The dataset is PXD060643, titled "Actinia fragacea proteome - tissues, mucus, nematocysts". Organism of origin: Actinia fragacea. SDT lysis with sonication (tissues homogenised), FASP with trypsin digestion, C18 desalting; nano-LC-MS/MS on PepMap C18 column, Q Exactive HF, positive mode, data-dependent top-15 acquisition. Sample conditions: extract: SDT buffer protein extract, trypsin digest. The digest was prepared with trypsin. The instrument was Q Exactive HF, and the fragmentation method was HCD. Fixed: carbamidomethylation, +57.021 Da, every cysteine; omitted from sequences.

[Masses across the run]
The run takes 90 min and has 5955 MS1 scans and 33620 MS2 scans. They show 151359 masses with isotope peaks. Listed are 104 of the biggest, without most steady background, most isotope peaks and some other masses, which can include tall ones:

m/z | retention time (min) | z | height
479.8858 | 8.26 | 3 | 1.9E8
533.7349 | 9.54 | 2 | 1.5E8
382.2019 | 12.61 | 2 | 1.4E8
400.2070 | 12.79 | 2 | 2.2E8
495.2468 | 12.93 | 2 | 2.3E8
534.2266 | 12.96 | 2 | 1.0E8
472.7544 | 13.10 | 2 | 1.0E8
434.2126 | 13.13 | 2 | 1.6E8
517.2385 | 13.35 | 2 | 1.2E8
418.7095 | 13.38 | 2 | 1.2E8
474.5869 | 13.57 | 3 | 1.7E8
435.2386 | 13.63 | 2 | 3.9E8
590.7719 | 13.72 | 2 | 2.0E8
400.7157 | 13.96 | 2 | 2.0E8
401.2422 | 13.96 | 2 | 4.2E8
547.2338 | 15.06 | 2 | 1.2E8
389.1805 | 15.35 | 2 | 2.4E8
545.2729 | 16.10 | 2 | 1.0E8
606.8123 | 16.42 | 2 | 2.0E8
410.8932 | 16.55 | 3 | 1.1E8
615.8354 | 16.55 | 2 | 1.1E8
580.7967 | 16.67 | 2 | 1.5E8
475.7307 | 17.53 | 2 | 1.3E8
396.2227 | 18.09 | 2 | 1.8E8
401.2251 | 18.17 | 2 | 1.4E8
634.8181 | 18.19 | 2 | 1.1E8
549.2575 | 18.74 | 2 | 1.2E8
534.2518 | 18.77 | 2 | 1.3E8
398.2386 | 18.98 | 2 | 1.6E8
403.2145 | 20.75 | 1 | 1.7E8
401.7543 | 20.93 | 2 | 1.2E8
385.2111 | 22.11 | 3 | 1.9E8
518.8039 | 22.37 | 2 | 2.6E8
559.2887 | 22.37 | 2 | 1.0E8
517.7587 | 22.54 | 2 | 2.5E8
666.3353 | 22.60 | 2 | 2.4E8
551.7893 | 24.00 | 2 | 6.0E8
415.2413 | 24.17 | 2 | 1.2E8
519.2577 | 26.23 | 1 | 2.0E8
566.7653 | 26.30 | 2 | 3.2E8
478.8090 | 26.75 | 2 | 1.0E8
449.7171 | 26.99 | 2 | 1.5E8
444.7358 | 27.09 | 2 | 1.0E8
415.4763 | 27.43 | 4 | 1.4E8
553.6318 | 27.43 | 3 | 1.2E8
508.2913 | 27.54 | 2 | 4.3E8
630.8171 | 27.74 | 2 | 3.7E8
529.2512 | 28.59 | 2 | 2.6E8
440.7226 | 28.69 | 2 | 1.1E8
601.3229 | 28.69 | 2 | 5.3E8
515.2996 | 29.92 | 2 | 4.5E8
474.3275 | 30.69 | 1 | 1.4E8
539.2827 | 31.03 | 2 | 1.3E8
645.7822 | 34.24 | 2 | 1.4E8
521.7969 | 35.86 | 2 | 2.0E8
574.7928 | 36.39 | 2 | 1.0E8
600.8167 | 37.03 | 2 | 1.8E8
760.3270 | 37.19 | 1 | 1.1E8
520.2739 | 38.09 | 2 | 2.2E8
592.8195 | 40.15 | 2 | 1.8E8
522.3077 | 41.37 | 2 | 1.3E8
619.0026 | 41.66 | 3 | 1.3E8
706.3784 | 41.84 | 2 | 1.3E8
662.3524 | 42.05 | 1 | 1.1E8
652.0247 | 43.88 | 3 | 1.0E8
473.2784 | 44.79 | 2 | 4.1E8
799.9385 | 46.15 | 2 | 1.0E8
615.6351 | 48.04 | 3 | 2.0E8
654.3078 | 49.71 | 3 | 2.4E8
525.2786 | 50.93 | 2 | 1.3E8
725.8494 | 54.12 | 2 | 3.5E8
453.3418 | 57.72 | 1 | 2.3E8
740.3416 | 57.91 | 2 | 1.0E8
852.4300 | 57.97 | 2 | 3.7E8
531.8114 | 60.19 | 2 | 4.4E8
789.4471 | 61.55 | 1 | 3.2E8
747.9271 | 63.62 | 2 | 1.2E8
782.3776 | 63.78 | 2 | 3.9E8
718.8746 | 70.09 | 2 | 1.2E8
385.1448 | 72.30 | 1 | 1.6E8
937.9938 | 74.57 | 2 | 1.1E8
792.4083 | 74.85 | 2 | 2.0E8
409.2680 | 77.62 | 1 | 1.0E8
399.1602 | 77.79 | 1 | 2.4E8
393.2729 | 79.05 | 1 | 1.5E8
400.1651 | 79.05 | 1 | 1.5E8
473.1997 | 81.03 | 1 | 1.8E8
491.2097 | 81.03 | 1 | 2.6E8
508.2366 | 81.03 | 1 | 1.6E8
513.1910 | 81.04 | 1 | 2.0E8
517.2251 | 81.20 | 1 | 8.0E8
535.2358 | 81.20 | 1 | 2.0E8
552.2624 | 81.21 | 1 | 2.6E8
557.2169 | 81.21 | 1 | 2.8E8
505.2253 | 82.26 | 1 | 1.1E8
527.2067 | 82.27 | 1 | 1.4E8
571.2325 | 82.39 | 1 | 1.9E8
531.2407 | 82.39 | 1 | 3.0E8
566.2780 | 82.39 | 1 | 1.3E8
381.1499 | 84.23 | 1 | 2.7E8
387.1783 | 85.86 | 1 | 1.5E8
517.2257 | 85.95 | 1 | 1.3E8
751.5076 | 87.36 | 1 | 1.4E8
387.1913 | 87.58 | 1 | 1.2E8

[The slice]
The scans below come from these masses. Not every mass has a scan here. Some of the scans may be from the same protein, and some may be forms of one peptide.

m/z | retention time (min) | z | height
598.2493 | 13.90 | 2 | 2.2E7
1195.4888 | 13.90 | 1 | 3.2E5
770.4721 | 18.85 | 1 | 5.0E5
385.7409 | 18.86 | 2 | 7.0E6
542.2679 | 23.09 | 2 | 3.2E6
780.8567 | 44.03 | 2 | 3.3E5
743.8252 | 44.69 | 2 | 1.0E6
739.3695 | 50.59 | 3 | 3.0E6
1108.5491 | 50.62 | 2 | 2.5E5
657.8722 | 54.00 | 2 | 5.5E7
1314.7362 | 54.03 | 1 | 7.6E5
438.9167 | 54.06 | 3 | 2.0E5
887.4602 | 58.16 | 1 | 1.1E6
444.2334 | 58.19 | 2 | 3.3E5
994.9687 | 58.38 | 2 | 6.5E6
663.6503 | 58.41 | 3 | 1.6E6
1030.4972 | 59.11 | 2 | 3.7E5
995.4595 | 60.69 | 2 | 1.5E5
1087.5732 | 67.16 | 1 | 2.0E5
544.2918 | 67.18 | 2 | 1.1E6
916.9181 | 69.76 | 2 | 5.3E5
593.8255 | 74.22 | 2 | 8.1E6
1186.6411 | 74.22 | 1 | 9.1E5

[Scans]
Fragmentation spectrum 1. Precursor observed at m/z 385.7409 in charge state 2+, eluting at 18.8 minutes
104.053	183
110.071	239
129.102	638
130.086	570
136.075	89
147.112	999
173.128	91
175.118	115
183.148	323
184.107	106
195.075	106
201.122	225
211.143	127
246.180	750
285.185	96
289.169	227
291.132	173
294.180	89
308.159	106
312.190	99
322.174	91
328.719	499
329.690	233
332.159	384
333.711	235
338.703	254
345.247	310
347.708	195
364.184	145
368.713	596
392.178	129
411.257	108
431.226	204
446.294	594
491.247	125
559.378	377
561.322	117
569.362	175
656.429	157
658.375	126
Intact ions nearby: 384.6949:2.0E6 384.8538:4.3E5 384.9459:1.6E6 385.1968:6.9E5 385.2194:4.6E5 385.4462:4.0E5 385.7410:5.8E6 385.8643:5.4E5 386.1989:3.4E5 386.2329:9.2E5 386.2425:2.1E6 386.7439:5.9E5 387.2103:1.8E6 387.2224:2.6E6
Annotation: 147.112 (y1 +K), 246.180 (y2 +V), 345.247 (y3 +V), 446.294 (y4 +T), 559.378 (y5 +I), 656.429 (y6 +P), 328.719 (y6(2+)), 129.102 (y1-H2O), 130.086 (y1-NH3), 195.075 (b2-NH3), 308.159 (b3-NH3), 184.107 (a2), 173.128 (internal-TV-CO), 183.148 (internal-PI-CO), 201.122 (internal-TV), 211.143 (internal-PI), 294.180 (internal-PIT-H2O), 312.190 (internal-PIT), 411.257 (internal-PITV)
Candidates:
* NPITVVK (confidence 99%)

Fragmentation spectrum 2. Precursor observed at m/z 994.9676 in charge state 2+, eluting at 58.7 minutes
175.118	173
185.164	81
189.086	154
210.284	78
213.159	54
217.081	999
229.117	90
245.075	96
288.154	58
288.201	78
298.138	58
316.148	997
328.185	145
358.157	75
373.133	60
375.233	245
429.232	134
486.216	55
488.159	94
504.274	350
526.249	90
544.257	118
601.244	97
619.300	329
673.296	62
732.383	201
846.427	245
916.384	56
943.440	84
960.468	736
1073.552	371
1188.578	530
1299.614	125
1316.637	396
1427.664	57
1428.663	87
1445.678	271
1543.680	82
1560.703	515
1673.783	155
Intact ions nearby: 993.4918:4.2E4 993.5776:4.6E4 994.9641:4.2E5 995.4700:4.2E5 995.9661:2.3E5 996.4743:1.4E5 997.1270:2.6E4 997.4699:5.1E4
Annotation: 175.118 (y1 +R), 288.201 (y2 +L), 375.233 (y3 +S), 504.274 (y4 +E), 619.300 (y5 +D), 732.383 (y6 +L), 846.427 (y7 +N), 960.468 (y8 +N), 1073.552 (y9 +I), 1188.578 (y10 +D), 1316.637 (y11 +Q), 1445.678 (y12 +E), 1560.703 (y13 +D), 1673.783 (y14 +L), 217.081 (b2 +SE), 316.148 (b3 +V), 429.232 (b4 +L), 544.257 (b5 +D), 673.296 (b6 +E), 916.384 (b8 +QD), 943.440 (y8-NH3), 1299.614 (y11-NH3), 1427.664 (y12-H2O), 1428.663 (y12-NH3), 1543.680 (y13-NH3), 298.138 (b3-H2O), 526.249 (b5-H2O), 189.086 (a2), 288.154 (a3), 185.164 (internal-VL-CO), 213.159 (internal-VL), 229.117 (internal-EV), 245.075 (internal-DE), 328.185 (internal-VLD), 358.157 (internal-LDE), 373.133 (internal-DEQ), 486.216 (internal-LDEQ), 488.159 (internal-DEQD)
Candidates:
* SEVLDEQDINNLDESLR (confidence 99%)

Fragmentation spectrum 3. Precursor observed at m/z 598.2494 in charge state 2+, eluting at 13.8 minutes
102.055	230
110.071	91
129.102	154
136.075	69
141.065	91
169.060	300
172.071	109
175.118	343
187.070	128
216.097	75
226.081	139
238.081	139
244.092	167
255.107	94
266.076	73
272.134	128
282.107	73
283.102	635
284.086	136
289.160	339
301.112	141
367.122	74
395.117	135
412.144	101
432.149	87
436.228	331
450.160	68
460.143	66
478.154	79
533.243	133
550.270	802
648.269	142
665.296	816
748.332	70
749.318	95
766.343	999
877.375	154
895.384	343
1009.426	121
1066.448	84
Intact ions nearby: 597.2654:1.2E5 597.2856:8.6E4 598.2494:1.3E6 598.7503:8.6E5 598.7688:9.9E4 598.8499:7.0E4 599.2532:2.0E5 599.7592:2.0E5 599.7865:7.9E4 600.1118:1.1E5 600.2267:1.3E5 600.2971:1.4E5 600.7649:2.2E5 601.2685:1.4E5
Annotation: 175.118 (y1 +R), 289.160 (y2 +N), 436.228 (y3 +F), 550.270 (y4 +N), 665.296 (y5 +D), 766.343 (y6 +T), 895.384 (y7 +E), 1009.426 (y8 +N), 1066.448 (y9 +G), 187.070 (b2 +EG), 301.112 (b3 +N), 272.134 (y2-NH3), 533.243 (y4-NH3), 648.269 (y5-NH3), 748.332 (y6-H2O), 749.318 (y6-NH3), 877.375 (y7-H2O), 169.060 (b2-H2O), 283.102 (b3-H2O), 284.086 (b3-NH3), 412.144 (b4-H2O), 102.055 (a1), 172.071 (internal-GN), 216.097 (internal-NE-CO), 226.081 (internal-NE-H2O), 244.092 (internal-NE)
Candidates:
* EGNETDNFNR (confidence 99%)

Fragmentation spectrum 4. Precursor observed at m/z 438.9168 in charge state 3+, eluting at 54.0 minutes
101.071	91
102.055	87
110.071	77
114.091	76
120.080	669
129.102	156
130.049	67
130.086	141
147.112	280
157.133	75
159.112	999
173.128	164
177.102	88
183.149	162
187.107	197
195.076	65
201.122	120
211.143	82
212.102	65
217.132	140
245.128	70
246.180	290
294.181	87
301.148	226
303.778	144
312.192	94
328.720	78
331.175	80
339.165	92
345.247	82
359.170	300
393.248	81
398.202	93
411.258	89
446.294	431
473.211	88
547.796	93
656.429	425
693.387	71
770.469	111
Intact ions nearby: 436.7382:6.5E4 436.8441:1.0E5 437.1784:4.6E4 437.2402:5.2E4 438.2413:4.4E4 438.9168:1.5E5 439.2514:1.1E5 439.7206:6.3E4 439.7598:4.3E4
Relative to scan 1, the neutral mass is about 544.26 Da heavier. The peaks in common include scan 1's y1, y2, y3, y4, y6 and y6(2+).
Annotation: 147.112 (y1 +K), 246.180 (y2 +V), 345.247 (y3 +V), 173.128 (y3(2+)), 446.294 (y4 +T), 656.429 (y6 +PI), 328.720 (y6(2+)), 770.469 (y7 +N), 187.107 (b2 +SV), 301.148 (b3 +N), 398.202 (b4 +P), 129.102 (y1-H2O), 130.086 (y1-NH3), 159.112 (a2), 183.149 (internal-PI-CO), 201.122 (internal-TV), 211.143 (internal-PI), 212.102 (internal-NP), 217.132 (internal-PF-CO), 245.128 (internal-PF), 294.181 (internal-PIT-H2O), 312.192 (internal-PIT), 359.170 (internal-NPF), 411.258 (internal-PITV), 473.211 (internal-NPFN), 120.080 (immonium F)
Candidates:
* SVNPFNPITVVK (confidence 99%)

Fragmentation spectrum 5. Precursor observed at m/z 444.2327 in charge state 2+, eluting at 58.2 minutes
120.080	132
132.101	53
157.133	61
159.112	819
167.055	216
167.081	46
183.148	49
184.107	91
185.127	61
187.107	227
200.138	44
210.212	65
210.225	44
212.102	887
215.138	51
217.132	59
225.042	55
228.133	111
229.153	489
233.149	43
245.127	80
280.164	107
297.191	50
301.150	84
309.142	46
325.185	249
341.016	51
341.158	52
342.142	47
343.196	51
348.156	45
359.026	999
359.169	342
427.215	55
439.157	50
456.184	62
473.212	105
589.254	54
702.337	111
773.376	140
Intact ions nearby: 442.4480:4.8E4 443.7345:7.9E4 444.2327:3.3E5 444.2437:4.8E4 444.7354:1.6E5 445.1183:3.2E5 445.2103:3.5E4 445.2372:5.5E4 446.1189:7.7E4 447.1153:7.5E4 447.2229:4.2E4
Against scan 4, the neutral mass is about 427.28 Da lighter. Shared peaks include that scan's b2 and b3. Moved by the same mass: scan 4's y6 to 229.153 (y2 here), y7 to 343.196 (y3 here).
Annotation: 132.101 (y1 +I), 229.153 (y2 +P), 343.196 (y3 +N), 187.107 (b2 +SV), 301.150 (b3 +N), 325.185 (y3-H2O), 159.112 (a2), 359.169 (internal-NPF), 473.212 (internal-NPFN), 120.080 (immonium F)
Candidates:
* SVNPFNPI (confidence 98%)

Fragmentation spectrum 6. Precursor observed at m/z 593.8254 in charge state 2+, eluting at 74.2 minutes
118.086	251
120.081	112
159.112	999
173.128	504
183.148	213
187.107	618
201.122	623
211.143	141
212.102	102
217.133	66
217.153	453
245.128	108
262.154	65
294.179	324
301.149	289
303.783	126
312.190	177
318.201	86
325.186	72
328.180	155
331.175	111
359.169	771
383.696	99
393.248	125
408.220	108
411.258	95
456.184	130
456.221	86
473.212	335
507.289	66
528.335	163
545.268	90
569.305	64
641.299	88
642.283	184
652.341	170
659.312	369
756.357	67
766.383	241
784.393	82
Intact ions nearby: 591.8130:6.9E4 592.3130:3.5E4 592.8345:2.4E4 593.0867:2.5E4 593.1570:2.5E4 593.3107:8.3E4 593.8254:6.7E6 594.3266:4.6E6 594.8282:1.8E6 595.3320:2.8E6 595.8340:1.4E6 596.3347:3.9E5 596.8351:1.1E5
Against scan 4, the neutral mass is about 128.09 Da lighter. The peaks in common include scan 4's b2 and b3. Moved by the same mass: that scan's y2 to 118.086 (y1 here), y3 to 217.153 (y2 here), y4 to 318.201 (y3 here), y6 to 528.335 (y5 here).
Annotation: 118.086 (y1 +V), 217.153 (y2 +V), 318.201 (y3 +T), 528.335 (y5 +PI), 187.107 (b2 +SV), 301.149 (b3 +N), 545.268 (b5 +PF), 659.312 (b6 +N), 756.357 (b7 +P), 641.299 (b6-H2O), 642.283 (b6-NH3), 159.112 (a2), 173.128 (internal-TV-CO), 183.148 (internal-PI-CO), 201.122 (internal-TV), 211.143 (internal-PI), 212.102 (internal-NP), 217.133 (internal-PF-CO), 245.128 (internal-PF), 294.179 (internal-PIT-H2O), 312.190 (internal-PIT), 325.186 (internal-NPI), 359.169 (internal-NPF), 411.258 (internal-PITV), 456.221 (internal-PFNP), 473.212 (internal-NPFN), 569.305 (internal-PFNPI), 120.081 (immonium F)
Candidates:
* SVNPFNPITVV (confidence 99%)

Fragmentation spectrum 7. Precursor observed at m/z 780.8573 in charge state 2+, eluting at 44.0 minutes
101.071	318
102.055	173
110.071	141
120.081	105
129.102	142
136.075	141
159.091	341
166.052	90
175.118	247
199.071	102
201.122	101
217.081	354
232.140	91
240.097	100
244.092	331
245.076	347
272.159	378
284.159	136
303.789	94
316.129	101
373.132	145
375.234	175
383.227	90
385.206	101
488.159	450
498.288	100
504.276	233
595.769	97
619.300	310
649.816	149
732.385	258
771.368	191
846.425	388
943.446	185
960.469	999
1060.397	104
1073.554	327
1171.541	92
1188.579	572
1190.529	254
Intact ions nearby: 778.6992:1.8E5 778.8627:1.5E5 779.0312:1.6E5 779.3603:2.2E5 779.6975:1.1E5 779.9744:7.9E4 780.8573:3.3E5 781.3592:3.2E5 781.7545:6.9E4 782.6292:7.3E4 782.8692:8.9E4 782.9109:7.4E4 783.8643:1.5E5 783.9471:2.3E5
Against scan 2, this peptide measures about 428.22 Da lighter. The peaks in common include that scan's y3, y4, y5, y6, y7, y8, y9 and y10. Moved by the same mass: scan 2's b6 to 245.076 (b2 here), b8 to 488.159 (b4 here).
Annotation: 175.118 (y1 +R), 375.234 (y3 +SL), 504.276 (y4 +E), 619.300 (y5 +D), 732.385 (y6 +L), 846.425 (y7 +N), 960.469 (y8 +N), 1073.554 (y9 +I), 1188.579 (y10 +D), 245.076 (b2 +DE), 373.132 (b3 +Q), 488.159 (b4 +D), 943.446 (y8-NH3), 649.816 (y11-H2O(2+)), 217.081 (a2), 201.122 (internal-SL), 244.092 (internal-QD), 101.071 (immonium Q), 102.055 (immonium E)
Candidates:
* DEQDINNLDESLR (confidence 99%)

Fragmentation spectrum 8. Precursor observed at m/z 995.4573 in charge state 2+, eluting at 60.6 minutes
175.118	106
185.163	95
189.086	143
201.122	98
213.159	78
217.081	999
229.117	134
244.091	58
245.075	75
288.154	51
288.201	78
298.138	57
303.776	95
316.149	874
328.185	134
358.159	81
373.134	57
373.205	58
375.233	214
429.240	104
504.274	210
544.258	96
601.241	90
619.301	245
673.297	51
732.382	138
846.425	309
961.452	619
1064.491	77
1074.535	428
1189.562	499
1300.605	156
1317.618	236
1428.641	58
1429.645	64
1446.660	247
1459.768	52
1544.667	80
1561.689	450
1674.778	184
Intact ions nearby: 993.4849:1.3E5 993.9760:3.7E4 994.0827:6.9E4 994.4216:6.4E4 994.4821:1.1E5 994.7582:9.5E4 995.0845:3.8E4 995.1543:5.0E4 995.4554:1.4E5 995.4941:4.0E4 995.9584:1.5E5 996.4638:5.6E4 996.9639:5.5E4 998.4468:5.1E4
Against scan 2, the neutral mass is about 0.98 Da heavier. The peaks in common include that scan's b6, y1, y2, y3, y4, y5, y6 and y7. Shifted by that mass: scan 2's y8 to 961.452, y9 to 1074.535, y10 to 1189.562, y11 to 1317.618, y12 to 1446.660.
Annotation: 175.118 (y1 +R), 288.201 (y2 +L), 375.233 (y3 +S), 504.274 (y4 +E), 619.301 (y5 +D), 732.382 (y6 +L), 846.425 (y7 +N), 961.452 (y8 +N[+0.9840]), 1074.535 (y9 +I), 1189.562 (y10 +D), 1317.618 (y11 +Q), 1446.660 (y12 +E), 1561.689 (y13 +D), 1674.778 (y14 +L), 217.081 (b2 +SE), 316.149 (b3 +V), 544.258 (b5 +LD), 673.297 (b6 +E), 1300.605 (y11-NH3), 1428.641 (y12-H2O), 1429.645 (y12-NH3), 1544.667 (y13-NH3), 298.138 (b3-H2O), 189.086 (a2), 288.154 (a3), 185.163 (internal-VL-CO), 201.122 (internal-SL), 213.159 (internal-VL), 229.117 (internal-EV), 244.091 (internal-QD), 245.075 (internal-DE), 328.185 (internal-VLD), 358.159 (internal-LDE), 373.134 (internal-DEQ)
Candidates:
* SEVLDEQDIN[+0.9840]NLDESLR (confidence 95%)

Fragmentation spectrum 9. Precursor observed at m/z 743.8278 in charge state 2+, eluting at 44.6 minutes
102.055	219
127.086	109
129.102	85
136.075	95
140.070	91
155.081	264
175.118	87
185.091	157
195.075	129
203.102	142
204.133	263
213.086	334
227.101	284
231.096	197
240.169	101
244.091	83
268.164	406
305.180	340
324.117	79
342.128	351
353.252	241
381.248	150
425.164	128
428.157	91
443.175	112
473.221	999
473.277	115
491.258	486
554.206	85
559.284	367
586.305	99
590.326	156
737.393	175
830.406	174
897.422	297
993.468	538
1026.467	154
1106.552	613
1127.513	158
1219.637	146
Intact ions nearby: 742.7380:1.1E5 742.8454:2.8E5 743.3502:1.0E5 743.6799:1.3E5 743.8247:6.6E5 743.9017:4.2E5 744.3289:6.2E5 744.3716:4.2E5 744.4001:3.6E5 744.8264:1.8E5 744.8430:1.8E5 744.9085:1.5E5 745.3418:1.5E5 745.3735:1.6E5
Annotation: 204.133 (y2 +GK), 305.180 (y3 +T), 491.258 (y4 +W), 590.326 (y5 +V), 737.393 (y6 +F), 897.422 (y7 +C), 1026.467 (y8 +E), 1127.513 (y9 +T), 231.096 (b2 +ET), 129.102 (y1-H2O), 213.086 (b2-H2O), 342.128 (b3-H2O), 443.175 (b4-H2O), 102.055 (a1), 203.102 (a2)
Candidates:
* ETETECFVWTGK (confidence 99%)

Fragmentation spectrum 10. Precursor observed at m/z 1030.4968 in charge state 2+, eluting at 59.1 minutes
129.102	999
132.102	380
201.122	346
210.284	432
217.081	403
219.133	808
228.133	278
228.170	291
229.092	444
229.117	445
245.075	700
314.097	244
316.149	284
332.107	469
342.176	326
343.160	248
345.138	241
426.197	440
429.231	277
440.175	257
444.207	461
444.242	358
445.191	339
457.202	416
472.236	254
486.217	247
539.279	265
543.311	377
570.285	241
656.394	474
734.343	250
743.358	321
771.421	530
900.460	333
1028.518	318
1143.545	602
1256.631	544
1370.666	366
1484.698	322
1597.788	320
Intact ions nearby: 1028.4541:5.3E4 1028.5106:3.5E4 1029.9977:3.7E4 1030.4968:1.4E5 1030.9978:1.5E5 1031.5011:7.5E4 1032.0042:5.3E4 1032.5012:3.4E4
Annotation: 132.102 (y1 +L), 219.133 (y2 +S), 228.170 (b2 +VK), 444.242 (b4 +SE), 543.311 (b5 +V), 656.394 (b6 +L), 771.421 (b7 +D), 900.460 (b8 +E), 1028.518 (b9 +Q), 1143.545 (b10 +D), 1256.631 (b11 +I), 1370.666 (b12 +N), 1597.788 (b14 +NL), 201.122 (y2-H2O), 445.191 (y4-H2O), 734.343 (b13-NH3(2+)), 217.081 (internal-SE), 228.133 (internal-IN), 229.092 (internal-NN), 229.117 (internal-EV), 245.075 (internal-DE), 314.097 (internal-DES-H2O), 316.149 (internal-SEV), 332.107 (internal-DES), 342.176 (internal-INN), 343.160 (internal-DIN), 429.231 (internal-SEVL), 457.202 (internal-DINN), 486.217 (internal-LDEQ)
Candidates:
* VKSEVLDEQDINNLDESL (confidence 98%)

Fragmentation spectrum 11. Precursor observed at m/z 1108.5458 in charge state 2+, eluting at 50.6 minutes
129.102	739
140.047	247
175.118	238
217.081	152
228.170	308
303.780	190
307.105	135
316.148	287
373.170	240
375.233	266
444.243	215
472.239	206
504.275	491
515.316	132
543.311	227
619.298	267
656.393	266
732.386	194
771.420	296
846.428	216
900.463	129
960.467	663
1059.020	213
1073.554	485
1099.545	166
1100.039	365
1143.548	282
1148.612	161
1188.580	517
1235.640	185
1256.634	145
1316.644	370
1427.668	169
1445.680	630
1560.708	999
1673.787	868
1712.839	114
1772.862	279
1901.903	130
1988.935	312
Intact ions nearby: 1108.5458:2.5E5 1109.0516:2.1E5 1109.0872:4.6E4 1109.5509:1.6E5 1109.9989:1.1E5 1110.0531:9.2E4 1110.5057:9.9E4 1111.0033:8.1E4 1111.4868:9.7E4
Compared with scan 10, this peptide measures about 156.10 Da heavier. Shared peaks include scan 10's b2, b4, b5, b6, b7, b8, b10 and b11. Shifted by that mass: scan 10's y2 to 375.233 (y3 here).
Annotation: 175.118 (y1 +R), 375.233 (y3 +SL), 504.275 (y4 +E), 619.298 (y5 +D), 732.386 (y6 +L), 846.428 (y7 +N), 960.467 (y8 +N), 1073.554 (y9 +I), 1188.580 (y10 +D), 1316.644 (y11 +Q), 1445.680 (y12 +E), 1560.708 (y13 +D), 1673.787 (y14 +L), 1772.862 (y15 +V), 1901.903 (y16 +E), 1988.935 (y17 +S), 1059.020 (y18(2+) +K), 228.170 (b2 +VK), 444.243 (b4 +SE), 543.311 (b5 +V), 656.393 (b6 +L), 771.420 (b7 +D), 900.463 (b8 +E), 1143.548 (b10 +QD), 1256.634 (b11 +I), 1712.839 (b15), 1427.668 (y12-H2O), 515.316 (a5), 1099.545 (prec-H2O(2+)), 1100.039 (prec-NH3(2+)), 217.081 (internal-SE), 316.148 (internal-SEV)
Candidates:
* VKSEVLDEQDINNLDESLR (confidence 90%)

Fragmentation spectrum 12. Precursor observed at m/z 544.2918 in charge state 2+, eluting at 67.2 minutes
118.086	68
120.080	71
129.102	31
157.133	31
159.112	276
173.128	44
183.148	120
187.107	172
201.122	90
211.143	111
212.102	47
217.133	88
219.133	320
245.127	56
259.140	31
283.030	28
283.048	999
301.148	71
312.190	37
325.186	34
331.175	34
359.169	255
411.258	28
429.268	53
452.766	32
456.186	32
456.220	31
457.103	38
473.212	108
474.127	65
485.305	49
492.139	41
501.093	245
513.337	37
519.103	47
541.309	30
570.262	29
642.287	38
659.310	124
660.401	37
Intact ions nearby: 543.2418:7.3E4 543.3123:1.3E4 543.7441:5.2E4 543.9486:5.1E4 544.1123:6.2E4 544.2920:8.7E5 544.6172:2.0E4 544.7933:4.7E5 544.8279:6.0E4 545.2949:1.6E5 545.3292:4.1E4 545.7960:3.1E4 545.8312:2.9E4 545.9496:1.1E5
Against scan 6, the neutral mass is about 99.07 Da lighter. The peaks in common include that scan's b2, b3, b6 and y1. Shifted by that mass: that scan's y3 to 219.133 (y2 here), y5 to 429.268 (y4 here).
Annotation: 118.086 (y1 +V), 219.133 (y2 +T), 429.268 (y4 +PI), 187.107 (b2 +SV), 301.148 (b3 +N), 659.310 (b6 +PFN), 201.122 (y2-H2O), 411.258 (y4-H2O), 642.287 (b6-NH3), 159.112 (a2), 312.190 (internal-PIT), 325.186 (internal-NPI), 359.169 (internal-NPF), 456.220 (internal-PFNP), 473.212 (internal-NPFN), 120.080 (immonium F)
Candidates:
* SVNPFNPITV (confidence 99%)

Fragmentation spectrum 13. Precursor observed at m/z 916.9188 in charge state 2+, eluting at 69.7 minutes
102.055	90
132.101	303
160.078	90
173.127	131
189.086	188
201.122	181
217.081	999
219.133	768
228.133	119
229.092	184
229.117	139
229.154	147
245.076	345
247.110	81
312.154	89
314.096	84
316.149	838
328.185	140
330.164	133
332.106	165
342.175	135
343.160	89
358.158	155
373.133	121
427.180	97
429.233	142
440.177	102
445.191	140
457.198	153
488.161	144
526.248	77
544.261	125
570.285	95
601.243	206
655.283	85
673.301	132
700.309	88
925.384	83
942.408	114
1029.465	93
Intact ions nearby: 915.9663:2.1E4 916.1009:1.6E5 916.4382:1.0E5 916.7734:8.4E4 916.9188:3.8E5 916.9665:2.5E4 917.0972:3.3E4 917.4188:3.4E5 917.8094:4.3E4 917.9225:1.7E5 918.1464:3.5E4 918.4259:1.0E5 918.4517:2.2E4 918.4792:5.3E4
Compared with scan 2, the neutral mass is about 156.10 Da lighter. The peaks in common include scan 2's b2, b3, b4, b5 and b6. Shifted by that mass: that scan's y2 to 132.101 (y1 here), y3 to 219.133 (y2 here).
Annotation: 132.101 (y1 +L), 219.133 (y2 +S), 217.081 (b2 +SE), 316.149 (b3 +V), 429.233 (b4 +L), 544.261 (b5 +D), 673.301 (b6 +E), 1029.465 (b9 +QDI), 201.122 (y2-H2O), 330.164 (y3-H2O), 445.191 (y4-H2O), 526.248 (b5-H2O), 189.086 (a2), 228.133 (internal-IN), 229.092 (internal-NN), 229.117 (internal-EV), 245.076 (internal-DE), 314.096 (internal-DES-H2O), 328.185 (internal-VLD), 332.106 (internal-DES), 342.175 (internal-INN), 343.160 (internal-DIN), 358.158 (internal-LDE), 373.133 (internal-DEQ), 488.161 (internal-DEQD), 102.055 (immonium E)
Candidates:
* SEVLDEQDINNLDESL (confidence 99%)

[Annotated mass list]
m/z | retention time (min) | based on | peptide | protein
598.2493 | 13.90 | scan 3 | EGNETDNFNR | Gelsolin-like protein 1 (A0A6P8IEX9)
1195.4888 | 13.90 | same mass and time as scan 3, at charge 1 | EGNETDNFNR | Gelsolin-like protein 1 (A0A6P8IEX9)
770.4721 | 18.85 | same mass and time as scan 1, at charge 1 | NPITVVK | Gelsolin-like protein 1 (A0A6P8IEX9)
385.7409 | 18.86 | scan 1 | NPITVVK | Gelsolin-like protein 1 (A0A6P8IEX9)
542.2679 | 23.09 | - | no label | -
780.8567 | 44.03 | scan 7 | DEQDINNLDESLR | Gelsolin-like protein 1 (A0A6P8IEX9)
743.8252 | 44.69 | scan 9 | ETETECFVWTGK | Gelsolin-like protein 1 (A0A6P8IEX9)
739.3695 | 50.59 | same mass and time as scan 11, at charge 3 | VKSEVLDEQDINNLDESLR | Gelsolin-like protein 1 (A0A6P8IEX9)
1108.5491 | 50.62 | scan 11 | VKSEVLDEQDINNLDESLR | Gelsolin-like protein 1 (A0A6P8IEX9)
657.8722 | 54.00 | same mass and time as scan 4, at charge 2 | SVNPFNPITVVK | Gelsolin-like protein 1 (A0A6P8IEX9)
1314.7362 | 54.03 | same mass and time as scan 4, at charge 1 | SVNPFNPITVVK | Gelsolin-like protein 1 (A0A6P8IEX9)
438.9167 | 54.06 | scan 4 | SVNPFNPITVVK | Gelsolin-like protein 1 (A0A6P8IEX9)
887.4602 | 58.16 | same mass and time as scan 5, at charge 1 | SVNPFNPI | Gelsolin-like protein 1 (A0A6P8IEX9)
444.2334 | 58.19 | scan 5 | SVNPFNPI | Gelsolin-like protein 1 (A0A6P8IEX9)
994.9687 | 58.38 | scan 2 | SEVLDEQDINNLDESLR | Gelsolin-like protein 1 (A0A6P8IEX9)
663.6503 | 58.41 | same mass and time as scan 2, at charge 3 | SEVLDEQDINNLDESLR | Gelsolin-like protein 1 (A0A6P8IEX9)
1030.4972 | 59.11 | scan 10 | VKSEVLDEQDINNLDESL | Gelsolin-like protein 1 (A0A6P8IEX9)
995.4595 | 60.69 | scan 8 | SEVLDEQDIN[+0.9840]NLDESLR | Gelsolin-like protein 1 (A0A6P8IEX9)
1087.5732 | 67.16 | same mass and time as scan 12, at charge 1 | SVNPFNPITV | Gelsolin-like protein 1 (A0A6P8IEX9)
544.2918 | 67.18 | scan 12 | SVNPFNPITV | Gelsolin-like protein 1 (A0A6P8IEX9)
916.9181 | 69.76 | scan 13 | SEVLDEQDINNLDESL | Gelsolin-like protein 1 (A0A6P8IEX9)
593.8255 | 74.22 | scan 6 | SVNPFNPITVV | Gelsolin-like protein 1 (A0A6P8IEX9)
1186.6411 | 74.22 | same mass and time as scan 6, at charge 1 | SVNPFNPITVV | Gelsolin-like protein 1 (A0A6P8IEX9)

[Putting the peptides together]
- Scans 1, 2, 3, 4, 5, 6, 7, 8, 9, 10, 11, 12 and 13: 12 peptides of Gelsolin-like protein 1 (LOC116300251, A0A6P8IEX9, Actinia tenebrosa). These scans cover residues 236-254, 313-324 and 345-366 of its 369 residues.